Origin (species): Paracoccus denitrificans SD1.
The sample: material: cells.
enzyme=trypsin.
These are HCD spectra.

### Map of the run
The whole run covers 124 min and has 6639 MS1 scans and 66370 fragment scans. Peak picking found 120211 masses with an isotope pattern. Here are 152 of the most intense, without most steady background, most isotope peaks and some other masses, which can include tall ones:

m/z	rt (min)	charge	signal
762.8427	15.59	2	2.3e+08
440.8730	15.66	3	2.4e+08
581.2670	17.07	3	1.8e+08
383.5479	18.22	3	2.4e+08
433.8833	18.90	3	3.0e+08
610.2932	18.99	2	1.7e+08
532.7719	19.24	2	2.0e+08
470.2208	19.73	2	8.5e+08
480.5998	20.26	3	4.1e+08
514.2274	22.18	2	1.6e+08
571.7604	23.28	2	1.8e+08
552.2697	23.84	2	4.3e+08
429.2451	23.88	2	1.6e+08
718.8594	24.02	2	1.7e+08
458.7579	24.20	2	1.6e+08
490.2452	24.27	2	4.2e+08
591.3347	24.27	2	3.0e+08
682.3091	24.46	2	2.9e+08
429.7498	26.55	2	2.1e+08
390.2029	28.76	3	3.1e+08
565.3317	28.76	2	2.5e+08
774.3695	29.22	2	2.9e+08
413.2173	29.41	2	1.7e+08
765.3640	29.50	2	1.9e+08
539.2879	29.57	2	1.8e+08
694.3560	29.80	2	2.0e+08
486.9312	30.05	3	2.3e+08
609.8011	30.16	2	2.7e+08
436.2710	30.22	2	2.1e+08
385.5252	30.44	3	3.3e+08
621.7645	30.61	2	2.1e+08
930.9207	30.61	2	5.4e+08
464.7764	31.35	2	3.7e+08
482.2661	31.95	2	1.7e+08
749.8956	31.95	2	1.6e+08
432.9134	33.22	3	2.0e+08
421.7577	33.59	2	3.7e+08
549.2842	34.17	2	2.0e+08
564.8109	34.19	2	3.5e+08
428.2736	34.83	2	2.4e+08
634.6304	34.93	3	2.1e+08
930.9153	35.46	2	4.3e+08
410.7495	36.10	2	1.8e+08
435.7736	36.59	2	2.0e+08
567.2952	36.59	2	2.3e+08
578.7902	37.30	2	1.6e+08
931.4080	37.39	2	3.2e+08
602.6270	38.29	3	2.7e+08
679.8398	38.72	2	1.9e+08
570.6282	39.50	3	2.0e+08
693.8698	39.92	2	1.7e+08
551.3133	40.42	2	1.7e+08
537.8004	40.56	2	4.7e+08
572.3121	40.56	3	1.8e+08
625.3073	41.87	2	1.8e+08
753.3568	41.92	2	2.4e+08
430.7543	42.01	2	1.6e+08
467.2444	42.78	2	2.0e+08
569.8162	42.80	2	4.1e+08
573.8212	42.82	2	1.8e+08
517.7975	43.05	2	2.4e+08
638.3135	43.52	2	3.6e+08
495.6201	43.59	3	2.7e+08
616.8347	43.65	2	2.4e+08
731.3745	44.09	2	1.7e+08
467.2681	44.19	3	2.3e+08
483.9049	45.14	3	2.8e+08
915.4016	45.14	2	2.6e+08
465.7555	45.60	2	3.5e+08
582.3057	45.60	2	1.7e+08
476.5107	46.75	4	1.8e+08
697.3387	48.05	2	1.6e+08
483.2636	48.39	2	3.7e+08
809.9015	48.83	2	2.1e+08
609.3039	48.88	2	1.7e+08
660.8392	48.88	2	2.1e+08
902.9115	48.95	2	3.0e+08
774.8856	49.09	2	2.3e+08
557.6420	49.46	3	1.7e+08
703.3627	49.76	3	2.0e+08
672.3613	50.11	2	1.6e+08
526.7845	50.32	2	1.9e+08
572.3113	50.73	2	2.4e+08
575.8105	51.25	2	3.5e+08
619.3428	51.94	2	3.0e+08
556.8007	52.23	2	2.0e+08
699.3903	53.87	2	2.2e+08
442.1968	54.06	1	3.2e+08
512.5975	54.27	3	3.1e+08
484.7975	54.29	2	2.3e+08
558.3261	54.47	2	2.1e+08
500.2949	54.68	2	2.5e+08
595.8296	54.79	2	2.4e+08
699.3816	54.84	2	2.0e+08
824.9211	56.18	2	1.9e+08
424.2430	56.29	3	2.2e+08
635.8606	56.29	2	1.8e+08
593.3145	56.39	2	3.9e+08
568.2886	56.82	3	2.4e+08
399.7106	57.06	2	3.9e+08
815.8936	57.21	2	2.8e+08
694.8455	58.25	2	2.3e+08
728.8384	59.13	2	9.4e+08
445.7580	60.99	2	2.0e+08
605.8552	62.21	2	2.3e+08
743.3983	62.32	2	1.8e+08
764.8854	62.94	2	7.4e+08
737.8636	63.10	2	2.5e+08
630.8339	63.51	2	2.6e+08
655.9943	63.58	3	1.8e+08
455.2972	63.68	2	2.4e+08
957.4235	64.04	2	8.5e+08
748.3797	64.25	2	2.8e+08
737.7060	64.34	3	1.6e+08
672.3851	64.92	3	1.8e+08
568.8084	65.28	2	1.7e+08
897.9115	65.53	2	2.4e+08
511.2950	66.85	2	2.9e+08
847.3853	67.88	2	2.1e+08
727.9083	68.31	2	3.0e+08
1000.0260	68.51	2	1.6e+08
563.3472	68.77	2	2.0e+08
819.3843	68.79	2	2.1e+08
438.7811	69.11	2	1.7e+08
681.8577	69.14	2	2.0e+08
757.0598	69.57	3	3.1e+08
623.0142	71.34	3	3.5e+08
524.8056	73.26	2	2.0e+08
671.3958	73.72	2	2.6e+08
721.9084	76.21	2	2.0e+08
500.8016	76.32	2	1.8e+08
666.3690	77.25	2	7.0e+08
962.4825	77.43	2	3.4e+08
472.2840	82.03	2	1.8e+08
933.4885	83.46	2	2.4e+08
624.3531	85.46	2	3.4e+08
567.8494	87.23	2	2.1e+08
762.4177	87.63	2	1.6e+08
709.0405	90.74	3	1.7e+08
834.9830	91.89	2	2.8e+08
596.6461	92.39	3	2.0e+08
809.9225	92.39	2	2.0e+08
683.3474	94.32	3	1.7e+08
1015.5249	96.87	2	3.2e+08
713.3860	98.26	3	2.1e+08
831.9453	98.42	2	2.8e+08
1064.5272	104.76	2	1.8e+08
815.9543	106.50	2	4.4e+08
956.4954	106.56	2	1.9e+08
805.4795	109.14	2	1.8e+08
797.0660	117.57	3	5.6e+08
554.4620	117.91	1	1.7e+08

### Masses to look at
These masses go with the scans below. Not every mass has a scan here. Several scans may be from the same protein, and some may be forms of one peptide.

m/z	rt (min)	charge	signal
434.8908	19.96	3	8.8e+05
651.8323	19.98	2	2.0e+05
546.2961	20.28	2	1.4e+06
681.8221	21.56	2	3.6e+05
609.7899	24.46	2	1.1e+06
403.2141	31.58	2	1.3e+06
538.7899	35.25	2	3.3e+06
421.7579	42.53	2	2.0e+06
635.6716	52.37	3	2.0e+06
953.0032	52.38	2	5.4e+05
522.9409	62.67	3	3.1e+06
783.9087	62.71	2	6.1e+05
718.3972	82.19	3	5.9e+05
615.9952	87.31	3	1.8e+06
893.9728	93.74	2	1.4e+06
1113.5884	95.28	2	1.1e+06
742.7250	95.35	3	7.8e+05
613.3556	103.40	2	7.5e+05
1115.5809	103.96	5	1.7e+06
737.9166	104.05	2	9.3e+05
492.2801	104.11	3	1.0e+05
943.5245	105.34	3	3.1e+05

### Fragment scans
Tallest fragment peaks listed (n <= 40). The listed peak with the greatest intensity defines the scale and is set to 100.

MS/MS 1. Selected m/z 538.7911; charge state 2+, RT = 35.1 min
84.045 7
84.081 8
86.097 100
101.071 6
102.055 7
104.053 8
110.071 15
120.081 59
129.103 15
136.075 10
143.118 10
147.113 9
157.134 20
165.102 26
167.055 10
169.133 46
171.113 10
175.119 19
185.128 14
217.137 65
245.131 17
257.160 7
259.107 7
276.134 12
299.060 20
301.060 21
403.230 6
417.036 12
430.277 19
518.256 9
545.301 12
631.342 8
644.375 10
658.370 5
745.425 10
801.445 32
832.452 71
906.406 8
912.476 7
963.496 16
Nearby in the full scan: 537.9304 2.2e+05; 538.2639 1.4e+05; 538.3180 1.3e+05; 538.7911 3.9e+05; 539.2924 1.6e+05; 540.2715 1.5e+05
Peptide matches:
  IMSTVDGVVR (99%)
Source protein: Fumarylacetoacetate (FAA) hydrolase (Pden_3437, A1B7L4)
Peak annotations: {"y1": 175.12, "y4": 430.28, "y5": 545.30, "y6": 644.38, "y7": 745.43, "y8": 832.45, "y9": 963.50, "b2": 245.13, "y2-17": 257.16, "a2": 217.14, "immonium L/I": 86.10, "immonium M": 104.05}

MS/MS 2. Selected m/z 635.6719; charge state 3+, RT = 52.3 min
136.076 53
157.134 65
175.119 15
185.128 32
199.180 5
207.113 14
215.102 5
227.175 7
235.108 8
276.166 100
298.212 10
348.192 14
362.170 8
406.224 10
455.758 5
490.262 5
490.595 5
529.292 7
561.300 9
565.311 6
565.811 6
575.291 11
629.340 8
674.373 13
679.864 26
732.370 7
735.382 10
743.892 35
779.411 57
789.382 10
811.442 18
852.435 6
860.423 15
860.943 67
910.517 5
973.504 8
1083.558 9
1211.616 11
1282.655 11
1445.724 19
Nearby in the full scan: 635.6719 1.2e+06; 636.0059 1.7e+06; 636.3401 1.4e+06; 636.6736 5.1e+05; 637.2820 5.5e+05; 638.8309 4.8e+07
Peptide matches:
  AIYAQTQAGLRPMLDTR (99%)
Source protein: L-aspartate oxidase (Pden_4431, A1BAF1)
Peak annotations: {"y1": 175.12, "y2": 276.17, "y6": 732.37, "y10(2+)": 565.31, "y11(2+)": 629.34, "y12(2+)": 679.86, "y13(2+)": 743.89, "y14(2+)": 779.41, "y15(2+)": 860.94, "b2": 185.13, "b3": 348.19, "y13-17(2+)": 735.38, "y15-17(2+)": 852.44, "a2": 157.13, "int(YA-28)": 207.11, "int(YA)": 235.11, "immonium Y": 136.08, "y10(2+) iso1": 565.81}

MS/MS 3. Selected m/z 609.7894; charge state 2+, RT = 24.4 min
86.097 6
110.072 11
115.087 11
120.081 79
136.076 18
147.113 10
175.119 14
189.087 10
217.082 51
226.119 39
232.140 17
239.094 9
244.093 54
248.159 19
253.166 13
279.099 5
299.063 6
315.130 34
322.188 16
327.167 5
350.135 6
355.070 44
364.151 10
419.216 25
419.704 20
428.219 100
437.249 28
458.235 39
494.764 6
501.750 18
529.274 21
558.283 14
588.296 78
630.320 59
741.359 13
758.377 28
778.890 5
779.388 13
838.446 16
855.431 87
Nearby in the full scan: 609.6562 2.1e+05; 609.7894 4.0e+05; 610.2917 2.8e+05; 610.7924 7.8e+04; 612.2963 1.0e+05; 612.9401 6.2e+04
Peptide matches:
  TDFPQTAPEGR (99%)
Source protein: L-aspartate oxidase (Pden_4431, A1BAF1)
Peak annotations: {"y1": 175.12, "y2": 232.14, "y4": 458.24, "y5": 529.27, "y6": 630.32, "y7": 758.38, "y8": 855.43, "y8(2+)": 428.22, "y9(2+)": 501.75, "b2": 217.08, "b3": 364.15, "y7-17": 741.36, "y8-18(2+)": 419.22, "y8-17(2+)": 419.70, "a2": 189.09, "int(PQ)": 226.12, "int(PQT)": 327.17, "immonium F": 120.08}

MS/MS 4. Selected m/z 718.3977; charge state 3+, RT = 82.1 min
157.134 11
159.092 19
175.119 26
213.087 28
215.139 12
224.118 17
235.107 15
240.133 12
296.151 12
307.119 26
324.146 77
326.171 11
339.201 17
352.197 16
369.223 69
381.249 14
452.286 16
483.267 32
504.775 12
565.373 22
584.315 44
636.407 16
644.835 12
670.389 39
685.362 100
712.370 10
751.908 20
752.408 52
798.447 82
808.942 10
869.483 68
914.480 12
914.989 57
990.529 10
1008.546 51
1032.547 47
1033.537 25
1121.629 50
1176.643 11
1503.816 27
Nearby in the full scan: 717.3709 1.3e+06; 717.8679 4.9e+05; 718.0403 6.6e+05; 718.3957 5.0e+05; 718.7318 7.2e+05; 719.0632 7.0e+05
Peptide matches:
  APAVLLAGGGSGGLYALTTNPPR (99%)
Source protein: L-aspartate oxidase (Pden_4431, A1BAF1)
Peak annotations: {"y1": 175.12, "y3": 369.22, "y4": 483.27, "y5": 584.32, "y6": 685.36, "y7": 798.45, "y8": 869.48, "y9": 1032.55, "b3": 240.13, "b4": 339.20, "b5": 452.29, "b6": 565.37, "b7": 636.41, "b13": 1008.55, "b14": 1121.63, "y3-17": 352.20, "b13-18": 990.53, "int(LT)": 215.14, "int(YA)": 235.11, "int(PAVL)": 381.25}

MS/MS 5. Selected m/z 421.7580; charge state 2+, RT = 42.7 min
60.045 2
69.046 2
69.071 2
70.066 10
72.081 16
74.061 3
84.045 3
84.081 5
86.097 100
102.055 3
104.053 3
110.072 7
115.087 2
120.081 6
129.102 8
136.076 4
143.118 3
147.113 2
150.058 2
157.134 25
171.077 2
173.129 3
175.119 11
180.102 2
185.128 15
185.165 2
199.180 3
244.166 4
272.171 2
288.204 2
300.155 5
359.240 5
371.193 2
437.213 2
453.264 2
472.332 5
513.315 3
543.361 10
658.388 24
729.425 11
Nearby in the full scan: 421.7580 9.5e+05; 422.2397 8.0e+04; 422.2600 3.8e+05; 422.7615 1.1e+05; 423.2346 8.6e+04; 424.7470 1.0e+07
Peptide matches:
  LADALALR (98%)
Source protein: L-aspartate oxidase (Pden_4431, A1BAF1)
Peak annotations: {"y1": 175.12, "y2": 288.20, "y3": 359.24, "y5": 543.36, "y6": 658.39, "y7": 729.43, "b2": 185.13, "b3": 300.16, "b4": 371.19, "a2": 157.13, "immonium L/I": 86.10}

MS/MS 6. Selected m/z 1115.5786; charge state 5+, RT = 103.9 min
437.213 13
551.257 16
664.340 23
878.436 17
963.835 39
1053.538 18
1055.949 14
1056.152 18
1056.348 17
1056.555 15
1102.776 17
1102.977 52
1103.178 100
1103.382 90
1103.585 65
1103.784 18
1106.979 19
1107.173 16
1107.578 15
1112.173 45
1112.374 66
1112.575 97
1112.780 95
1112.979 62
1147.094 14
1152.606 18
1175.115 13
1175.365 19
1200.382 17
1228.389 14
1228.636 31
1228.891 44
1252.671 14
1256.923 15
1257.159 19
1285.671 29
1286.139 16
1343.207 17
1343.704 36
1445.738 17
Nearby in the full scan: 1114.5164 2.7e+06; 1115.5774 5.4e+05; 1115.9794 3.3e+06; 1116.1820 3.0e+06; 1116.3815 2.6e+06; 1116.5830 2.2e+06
Peptide matches: none found

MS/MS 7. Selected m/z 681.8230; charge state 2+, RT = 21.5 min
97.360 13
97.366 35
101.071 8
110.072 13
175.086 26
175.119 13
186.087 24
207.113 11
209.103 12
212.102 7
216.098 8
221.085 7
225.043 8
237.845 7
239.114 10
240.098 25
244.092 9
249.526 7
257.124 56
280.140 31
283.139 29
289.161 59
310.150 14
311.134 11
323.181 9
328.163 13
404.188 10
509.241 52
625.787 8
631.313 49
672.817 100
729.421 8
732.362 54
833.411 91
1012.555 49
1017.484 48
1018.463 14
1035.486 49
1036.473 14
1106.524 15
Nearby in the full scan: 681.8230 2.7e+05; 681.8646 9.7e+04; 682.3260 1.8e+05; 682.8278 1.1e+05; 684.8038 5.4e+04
Peptide matches: unidentified

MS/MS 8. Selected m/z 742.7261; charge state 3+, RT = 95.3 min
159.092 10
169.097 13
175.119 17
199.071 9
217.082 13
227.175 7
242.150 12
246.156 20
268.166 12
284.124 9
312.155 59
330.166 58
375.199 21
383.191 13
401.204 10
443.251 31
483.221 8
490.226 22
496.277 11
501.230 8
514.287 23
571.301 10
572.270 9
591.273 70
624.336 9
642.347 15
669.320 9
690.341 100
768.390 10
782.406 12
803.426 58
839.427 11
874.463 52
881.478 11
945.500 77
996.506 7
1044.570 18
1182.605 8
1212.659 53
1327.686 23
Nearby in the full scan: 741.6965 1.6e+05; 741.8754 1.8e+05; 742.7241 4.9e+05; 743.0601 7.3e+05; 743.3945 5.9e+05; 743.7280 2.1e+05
Peptide matches:
  DTLLAGAGTVDPAVAALVTDEAR (99%)
Source protein: L-aspartate oxidase (Pden_4431, A1BAF1)
Peak annotations: {"y1": 175.12, "y2": 246.16, "y3": 375.20, "y4": 490.23, "y5": 591.27, "y6": 690.34, "y7": 803.43, "y8": 874.46, "y9": 945.50, "y10": 1044.57, "y12": 1212.66, "y13": 1327.69, "b2": 217.08, "b3": 330.17, "b4": 443.25, "b5": 514.29, "b7": 642.35, "b13": 1182.61, "b2-18": 199.07, "b3-18": 312.16, "b5-18": 496.28, "b7-18": 624.34, "b9-18": 782.41, "b10-18": 881.48, "b11-18": 996.51, "int(PA)": 169.10, "int(LL)": 227.18, "int(LAG)": 242.15, "int(PAV)": 268.17, "int(DPA)": 284.12, "int(VDPA)": 383.19}

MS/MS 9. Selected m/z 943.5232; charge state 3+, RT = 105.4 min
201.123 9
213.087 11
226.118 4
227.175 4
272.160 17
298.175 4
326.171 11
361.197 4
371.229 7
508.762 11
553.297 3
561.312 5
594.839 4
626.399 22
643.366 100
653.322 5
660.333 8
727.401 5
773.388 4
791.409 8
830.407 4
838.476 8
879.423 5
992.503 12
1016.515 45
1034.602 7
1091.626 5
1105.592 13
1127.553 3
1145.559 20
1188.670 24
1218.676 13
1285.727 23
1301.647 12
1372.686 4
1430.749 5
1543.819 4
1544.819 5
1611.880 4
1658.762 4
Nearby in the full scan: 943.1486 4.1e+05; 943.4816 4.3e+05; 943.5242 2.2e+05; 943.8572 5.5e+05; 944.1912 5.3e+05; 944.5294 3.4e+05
Peptide matches:
  LGPAQDAPEILLPDLPPGPVPDPALVAR (90%)
Source protein: L-aspartate oxidase (Pden_4431, A1BAF1)
Peak annotations: {"y6": 626.40, "y8": 838.48, "y10": 1034.60, "y11": 1091.63, "y12": 1188.67, "y12(2+)": 594.84, "y13": 1285.73, "y13(2+)": 643.37, "b7": 653.32, "b9": 879.42, "b10": 992.50, "b11": 1105.59, "b12": 1218.68, "b14": 1430.75, "b15": 1543.82, "int(PD)": 213.09, "int(GPA)": 226.12, "int(IL)": 227.18, "int(LPD)": 326.17, "b15 iso1": 1544.82}

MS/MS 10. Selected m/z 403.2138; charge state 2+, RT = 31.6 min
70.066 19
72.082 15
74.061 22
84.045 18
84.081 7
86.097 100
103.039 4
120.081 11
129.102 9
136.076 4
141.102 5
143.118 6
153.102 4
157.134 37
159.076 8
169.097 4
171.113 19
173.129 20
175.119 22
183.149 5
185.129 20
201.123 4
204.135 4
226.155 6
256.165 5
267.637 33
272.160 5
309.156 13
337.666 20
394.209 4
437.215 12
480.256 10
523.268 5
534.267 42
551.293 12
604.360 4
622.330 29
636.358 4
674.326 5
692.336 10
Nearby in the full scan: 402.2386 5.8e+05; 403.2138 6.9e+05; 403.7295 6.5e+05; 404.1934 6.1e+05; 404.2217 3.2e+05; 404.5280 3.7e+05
Peptide matches:
  LGTPFDR (99%)
Source protein: L-aspartate oxidase (Pden_4431, A1BAF1)
Peak annotations: {"y1": 175.12, "y3": 437.22, "y4": 534.27, "y4(2+)": 267.64, "y6": 692.34, "b2": 171.11, "b3": 272.16, "y5-18(2+)": 309.16, "y6-18": 674.33, "y6-18(2+)": 337.67, "b2-18": 153.10, "a2": 143.12, "precursor-18(2+)": 394.21, "int(GT)": 159.08, "immonium P": 70.07, "immonium T": 74.06, "immonium L/I": 86.10, "immonium F": 120.08}

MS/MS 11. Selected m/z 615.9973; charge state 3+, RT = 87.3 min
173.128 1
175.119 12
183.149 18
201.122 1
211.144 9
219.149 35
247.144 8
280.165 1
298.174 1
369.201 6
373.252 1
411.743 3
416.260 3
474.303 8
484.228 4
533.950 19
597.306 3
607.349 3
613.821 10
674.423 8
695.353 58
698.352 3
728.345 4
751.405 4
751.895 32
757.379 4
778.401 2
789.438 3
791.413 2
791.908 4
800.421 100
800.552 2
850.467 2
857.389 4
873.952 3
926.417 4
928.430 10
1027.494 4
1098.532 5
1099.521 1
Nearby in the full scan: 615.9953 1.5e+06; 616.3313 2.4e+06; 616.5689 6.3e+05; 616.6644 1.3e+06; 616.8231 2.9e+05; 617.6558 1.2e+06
Peptide matches: no reliable match
Part of the spectrum fits: TGLVHVSGVTDPSLAVAEMLDGHR (4+, m/z 616.07): y1 175.12, y3 369.20, y4 484.23, b8 751.41, y7 857.39, y8 928.43, y9 1027.49, y10 1098.53

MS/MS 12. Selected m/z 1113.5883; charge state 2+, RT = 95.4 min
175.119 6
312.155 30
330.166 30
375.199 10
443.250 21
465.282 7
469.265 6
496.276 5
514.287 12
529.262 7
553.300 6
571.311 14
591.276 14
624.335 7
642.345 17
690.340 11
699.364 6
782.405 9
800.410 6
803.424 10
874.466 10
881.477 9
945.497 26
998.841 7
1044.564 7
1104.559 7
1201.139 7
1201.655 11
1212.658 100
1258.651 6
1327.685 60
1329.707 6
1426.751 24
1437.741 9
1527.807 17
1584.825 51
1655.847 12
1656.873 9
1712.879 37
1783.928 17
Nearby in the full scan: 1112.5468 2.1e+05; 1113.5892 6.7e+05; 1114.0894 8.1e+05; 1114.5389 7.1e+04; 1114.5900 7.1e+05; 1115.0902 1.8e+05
Same neutral mass as scan 8, at another charge and at about the same time. The peaks in common include that scan's y5, y6, y7, y8, y9, y10, y12 and y13.
Peptide matches:
  DTLLAGAGTVDPAVAALVTDEAR (99%)
Source protein: L-aspartate oxidase (Pden_4431, A1BAF1)
Peak annotations: {"y1": 175.12, "y3": 375.20, "y5": 591.28, "y6": 690.34, "y7": 803.42, "y8": 874.47, "y9": 945.50, "y10": 1044.56, "y12": 1212.66, "y13": 1327.69, "y14": 1426.75, "y15": 1527.81, "y16": 1584.83, "y17": 1655.85, "y18": 1712.88, "y19": 1783.93, "b3": 330.17, "b4": 443.25, "b5": 514.29, "b6": 571.31, "b7": 642.35, "b8": 699.36, "b9": 800.41, "b3-18": 312.16, "b5-18": 496.28, "b6-18": 553.30, "b7-18": 624.34, "b9-18": 782.41, "b10-18": 881.48}

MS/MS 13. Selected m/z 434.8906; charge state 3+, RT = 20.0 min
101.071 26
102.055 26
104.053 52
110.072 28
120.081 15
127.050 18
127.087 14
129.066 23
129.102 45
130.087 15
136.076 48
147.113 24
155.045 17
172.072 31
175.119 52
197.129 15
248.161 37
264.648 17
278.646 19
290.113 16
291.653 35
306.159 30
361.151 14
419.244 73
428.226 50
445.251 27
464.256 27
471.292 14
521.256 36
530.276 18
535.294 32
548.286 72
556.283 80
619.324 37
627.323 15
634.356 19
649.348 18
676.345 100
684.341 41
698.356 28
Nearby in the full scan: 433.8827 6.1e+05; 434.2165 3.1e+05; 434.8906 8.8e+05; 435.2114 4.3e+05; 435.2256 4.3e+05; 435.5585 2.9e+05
Peptide matches:
  VRGDQAGAEIMR (99%)
Source protein: L-aspartate oxidase (Pden_4431, A1BAF1)
Peak annotations: {"y1": 175.12, "y2": 306.16, "y3": 419.24, "y4": 548.29, "y5": 619.32, "y6": 676.35, "b4": 428.23, "b5": 556.28, "b5(2+)": 278.65, "b6": 627.32, "b7": 684.34, "y4-18": 530.28, "b2-17(2+)": 120.08, "int(AG)": 129.07, "immonium Q": 101.07, "immonium E": 102.06, "immonium M": 104.05}

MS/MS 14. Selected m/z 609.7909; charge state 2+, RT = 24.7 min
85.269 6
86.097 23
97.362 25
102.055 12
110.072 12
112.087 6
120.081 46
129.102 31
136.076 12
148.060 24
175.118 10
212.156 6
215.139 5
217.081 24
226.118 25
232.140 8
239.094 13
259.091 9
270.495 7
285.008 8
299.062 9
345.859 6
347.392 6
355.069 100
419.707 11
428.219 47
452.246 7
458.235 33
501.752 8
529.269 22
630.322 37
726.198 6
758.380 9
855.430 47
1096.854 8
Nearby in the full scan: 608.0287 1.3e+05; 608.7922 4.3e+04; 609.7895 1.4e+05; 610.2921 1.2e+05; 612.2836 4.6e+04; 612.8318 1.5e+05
Same precursor as scan 3 and at about the same time. Recurring here: that scan's y2, y4, y5, y6, y7, y8, y8(2+) and y9(2+).
Peptide matches:
  TDFPQTAPEGR (99%)
Source protein: L-aspartate oxidase (Pden_4431, A1BAF1)
Peak annotations: {"y1": 175.12, "y2": 232.14, "y4": 458.24, "y5": 529.27, "y6": 630.32, "y7": 758.38, "y8": 855.43, "y8(2+)": 428.22, "y9(2+)": 501.75, "b2": 217.08, "y8-17(2+)": 419.71, "int(PQ)": 226.12, "immonium E": 102.06, "immonium R-17": 112.09, "immonium F": 120.08}

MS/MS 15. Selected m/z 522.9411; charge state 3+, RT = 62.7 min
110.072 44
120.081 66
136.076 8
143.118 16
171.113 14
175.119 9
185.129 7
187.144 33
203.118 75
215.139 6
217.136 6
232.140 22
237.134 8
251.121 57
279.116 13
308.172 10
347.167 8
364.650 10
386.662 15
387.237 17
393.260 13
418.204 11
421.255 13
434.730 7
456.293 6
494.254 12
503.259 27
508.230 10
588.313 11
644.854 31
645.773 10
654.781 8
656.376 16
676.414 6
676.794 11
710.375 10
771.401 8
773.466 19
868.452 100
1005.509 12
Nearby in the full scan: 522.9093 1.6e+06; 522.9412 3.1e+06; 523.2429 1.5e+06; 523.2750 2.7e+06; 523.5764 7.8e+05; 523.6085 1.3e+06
Peptide matches:
  FMLAVHPDAELAPR (99%)
Source protein: L-aspartate oxidase (Pden_4431, A1BAF1)
Peak annotations: {"y1": 175.12, "y4": 456.29, "y6": 656.38, "y7": 771.40, "y8": 868.45, "y8(2+)": 434.73, "y9": 1005.51, "y9(2+)": 503.26, "y11(2+)": 588.31, "y12(2+)": 644.85, "y13(2+)": 710.38, "b2": 279.12, "y9-18(2+)": 494.25, "a2": 251.12, "int(AV-28)": 143.12, "int(AV)": 171.11, "int(LA)": 185.13, "int(VH)": 237.13, "int(AVH)": 308.17, "int(LAVH)": 421.26, "immonium H": 110.07, "immonium F": 120.08}

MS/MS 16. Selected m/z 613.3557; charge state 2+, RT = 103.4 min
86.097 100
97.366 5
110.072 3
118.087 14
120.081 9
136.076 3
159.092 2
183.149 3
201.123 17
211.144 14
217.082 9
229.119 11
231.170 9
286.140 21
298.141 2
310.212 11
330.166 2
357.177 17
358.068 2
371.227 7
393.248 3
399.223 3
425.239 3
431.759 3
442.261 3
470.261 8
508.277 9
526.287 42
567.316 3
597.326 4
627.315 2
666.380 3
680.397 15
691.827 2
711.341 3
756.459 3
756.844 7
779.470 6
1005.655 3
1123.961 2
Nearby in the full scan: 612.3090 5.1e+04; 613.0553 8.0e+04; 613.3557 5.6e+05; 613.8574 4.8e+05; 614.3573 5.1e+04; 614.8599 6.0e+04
Peptide matches:
  IDGLAPLVTDIV (99%)
Source protein: Fumarylacetoacetate (FAA) hydrolase (Pden_3437, A1B7L4)
Peak annotations: {"y1": 118.09, "y2": 231.17, "y7": 756.46, "b2": 229.12, "b3": 286.14, "b4": 399.22, "b5": 470.26, "b6": 567.32, "b7": 680.40, "b8": 779.47, "a2": 201.12, "a4": 371.23, "int(PL-28)": 183.15, "int(PL)": 211.14, "int(TD)": 217.08, "int(PLV)": 310.21, "int(TDI)": 330.17, "int(DGLA)": 357.18, "int(PLVTD)": 526.29, "immonium L/I": 86.10}

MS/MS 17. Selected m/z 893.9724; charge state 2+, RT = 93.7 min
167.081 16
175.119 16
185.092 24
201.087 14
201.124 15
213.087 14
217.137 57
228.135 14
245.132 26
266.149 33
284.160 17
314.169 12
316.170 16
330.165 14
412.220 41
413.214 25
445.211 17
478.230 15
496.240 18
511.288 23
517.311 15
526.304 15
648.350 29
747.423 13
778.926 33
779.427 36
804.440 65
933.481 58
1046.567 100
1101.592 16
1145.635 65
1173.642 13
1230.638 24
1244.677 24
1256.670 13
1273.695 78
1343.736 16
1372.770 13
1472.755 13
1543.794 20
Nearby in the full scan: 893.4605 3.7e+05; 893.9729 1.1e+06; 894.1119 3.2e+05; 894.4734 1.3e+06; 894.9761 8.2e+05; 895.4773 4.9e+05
Peptide matches:
  ETPSVQVLEGVMATGLR (99%)
Source protein: L-aspartate oxidase (Pden_4431, A1BAF1)
Peak annotations: {"y1": 175.12, "y5": 517.31, "y6": 648.35, "y7": 747.42, "y8": 804.44, "y9": 933.48, "y10": 1046.57, "y11": 1145.64, "y12": 1273.70, "y13": 1372.77, "y15(2+)": 778.93, "y12-17": 1256.67, "b2-18": 213.09, "b5-18": 496.24, "int(PS-18)": 167.08, "int(PS)": 185.09, "int(VQ)": 228.14, "int(PSV-18)": 266.15, "int(PSV)": 284.16, "int(PSVQ)": 412.22, "int(PSVQV)": 511.29, "y15(2+) iso1": 779.43}
Apparently also in the isolation window: MIAELEDAYILLHEK (2+, m/z 894.47): b2 245.13, b3 316.17, y3 413.21, b4 445.21, y9 1101.59, y10 1230.64, y12 1472.76, y13 1543.79

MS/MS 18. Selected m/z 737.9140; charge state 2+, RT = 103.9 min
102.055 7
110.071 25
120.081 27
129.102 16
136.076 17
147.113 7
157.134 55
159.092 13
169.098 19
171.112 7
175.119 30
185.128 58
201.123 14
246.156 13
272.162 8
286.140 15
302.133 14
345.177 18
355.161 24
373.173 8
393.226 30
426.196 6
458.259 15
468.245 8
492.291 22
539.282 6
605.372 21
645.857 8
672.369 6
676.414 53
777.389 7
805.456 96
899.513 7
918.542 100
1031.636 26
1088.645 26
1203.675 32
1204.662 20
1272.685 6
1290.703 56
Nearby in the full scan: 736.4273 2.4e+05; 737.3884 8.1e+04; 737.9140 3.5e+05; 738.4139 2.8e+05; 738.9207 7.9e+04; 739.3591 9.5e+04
Peptide matches:
  LASN(deam)GLLEALVFAR (99%)
Source protein: L-aspartate oxidase (Pden_4431, A1BAF1)
Peak annotations: {"y1": 175.12, "y2": 246.16, "y3": 393.23, "y4": 492.29, "y5": 605.37, "y6": 676.41, "y7": 805.46, "y8": 918.54, "y10": 1088.65, "y11": 1203.68, "y12": 1290.70, "y12(2+)": 645.86, "b2": 185.13, "b3": 272.16, "y12-18": 1272.69, "y13-18(2+)": 672.37, "b5-18": 426.20, "b6-18": 539.28, "a2": 157.13, "int(GL)": 171.11, "int(N(deam)GL)": 286.14, "int(SN(deam)GL)": 373.17, "immonium E": 102.06, "immonium F": 120.08}

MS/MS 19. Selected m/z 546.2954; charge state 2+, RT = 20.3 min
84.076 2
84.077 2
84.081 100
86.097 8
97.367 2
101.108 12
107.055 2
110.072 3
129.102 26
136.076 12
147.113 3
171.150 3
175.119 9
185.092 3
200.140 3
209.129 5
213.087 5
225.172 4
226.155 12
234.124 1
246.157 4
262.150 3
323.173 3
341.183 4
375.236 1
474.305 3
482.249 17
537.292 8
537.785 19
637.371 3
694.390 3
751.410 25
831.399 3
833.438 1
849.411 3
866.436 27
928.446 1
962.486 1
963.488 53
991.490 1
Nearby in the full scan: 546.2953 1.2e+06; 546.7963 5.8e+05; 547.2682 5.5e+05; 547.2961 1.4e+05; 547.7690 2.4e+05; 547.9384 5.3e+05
Peptide matches:
  KPDGGYVLSR (99%)
Source protein: L-aspartate oxidase (Pden_4431, A1BAF1)
Peak annotations: {"y1": 175.12, "y2": 262.15, "y3": 375.24, "y4": 474.31, "y5": 637.37, "y6": 694.39, "y7": 751.41, "y8": 866.44, "y9": 963.49, "y9(2+)": 482.25, "b2": 226.16, "b3": 341.18, "y8-17": 849.41, "b2-17": 209.13, "b3-18": 323.17, "a1": 101.11, "precursor-18(2+)": 537.29, "precursor-17(2+)": 537.79, "int(PD-28)": 185.09, "int(PD)": 213.09, "immonium K-17": 84.08, "immonium L/I": 86.10, "immonium Y": 136.08}

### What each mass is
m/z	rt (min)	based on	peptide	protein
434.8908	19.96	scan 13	VRGDQAGAEIMR	L-aspartate oxidase (A1BAF1)
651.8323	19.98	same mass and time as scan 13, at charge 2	VRGDQAGAEIMR	L-aspartate oxidase (A1BAF1)
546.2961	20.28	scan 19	KPDGGYVLSR	L-aspartate oxidase (A1BAF1)
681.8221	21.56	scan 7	unknown	-
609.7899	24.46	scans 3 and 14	TDFPQTAPEGR	L-aspartate oxidase (A1BAF1)
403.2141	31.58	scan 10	LGTPFDR	L-aspartate oxidase (A1BAF1)
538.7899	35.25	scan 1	IMSTVDGVVR	Fumarylacetoacetate (FAA) hydrolase (A1B7L4)
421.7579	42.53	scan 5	LADALALR	L-aspartate oxidase (A1BAF1)
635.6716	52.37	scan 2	AIYAQTQAGLRPMLDTR	L-aspartate oxidase (A1BAF1)
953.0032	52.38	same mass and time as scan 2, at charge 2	AIYAQTQAGLRPMLDTR	L-aspartate oxidase (A1BAF1)
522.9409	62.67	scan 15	FMLAVHPDAELAPR	L-aspartate oxidase (A1BAF1)
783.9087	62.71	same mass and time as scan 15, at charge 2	FMLAVHPDAELAPR	L-aspartate oxidase (A1BAF1)
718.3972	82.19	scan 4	APAVLLAGGGSGGLYALTTNPPR	L-aspartate oxidase (A1BAF1)
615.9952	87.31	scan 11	unknown	-
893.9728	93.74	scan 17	ETPSVQVLEGVMATGLR	L-aspartate oxidase (A1BAF1)
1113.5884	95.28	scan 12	DTLLAGAGTVDPAVAALVTDEAR	L-aspartate oxidase (A1BAF1)
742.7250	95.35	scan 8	DTLLAGAGTVDPAVAALVTDEAR	L-aspartate oxidase (A1BAF1)
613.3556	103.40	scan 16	IDGLAPLVTDIV	Fumarylacetoacetate (FAA) hydrolase (A1B7L4)
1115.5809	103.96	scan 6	unknown	-
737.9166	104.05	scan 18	LASN(deam)GLLEALVFAR	L-aspartate oxidase (A1BAF1)
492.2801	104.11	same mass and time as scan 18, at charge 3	LASN(deam)GLLEALVFAR	L-aspartate oxidase (A1BAF1)
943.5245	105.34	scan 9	LGPAQDAPEILLPDLPPGPVPDPALVAR	L-aspartate oxidase (A1BAF1)

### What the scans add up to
- Scans 1 and 16: 2 peptides of Fumarylacetoacetate (FAA) hydrolase (Pden_3437, A1B7L4). These scans cover residues 156-165 and 217-228 of its 228 residues.
- Scans 2, 3, 4, 5, 8, 9, 10, 12, 13, 14, 15, 17, 18 and 19: 12 peptides of L-aspartate oxidase (Pden_4431, A1BAF1). These scans cover residues 67-89, 98-114, 126-137, 145-161, 187-209, 267-280, 286-302, 375-388, 398-425, 490-500 and 506-513 of its 521 residues.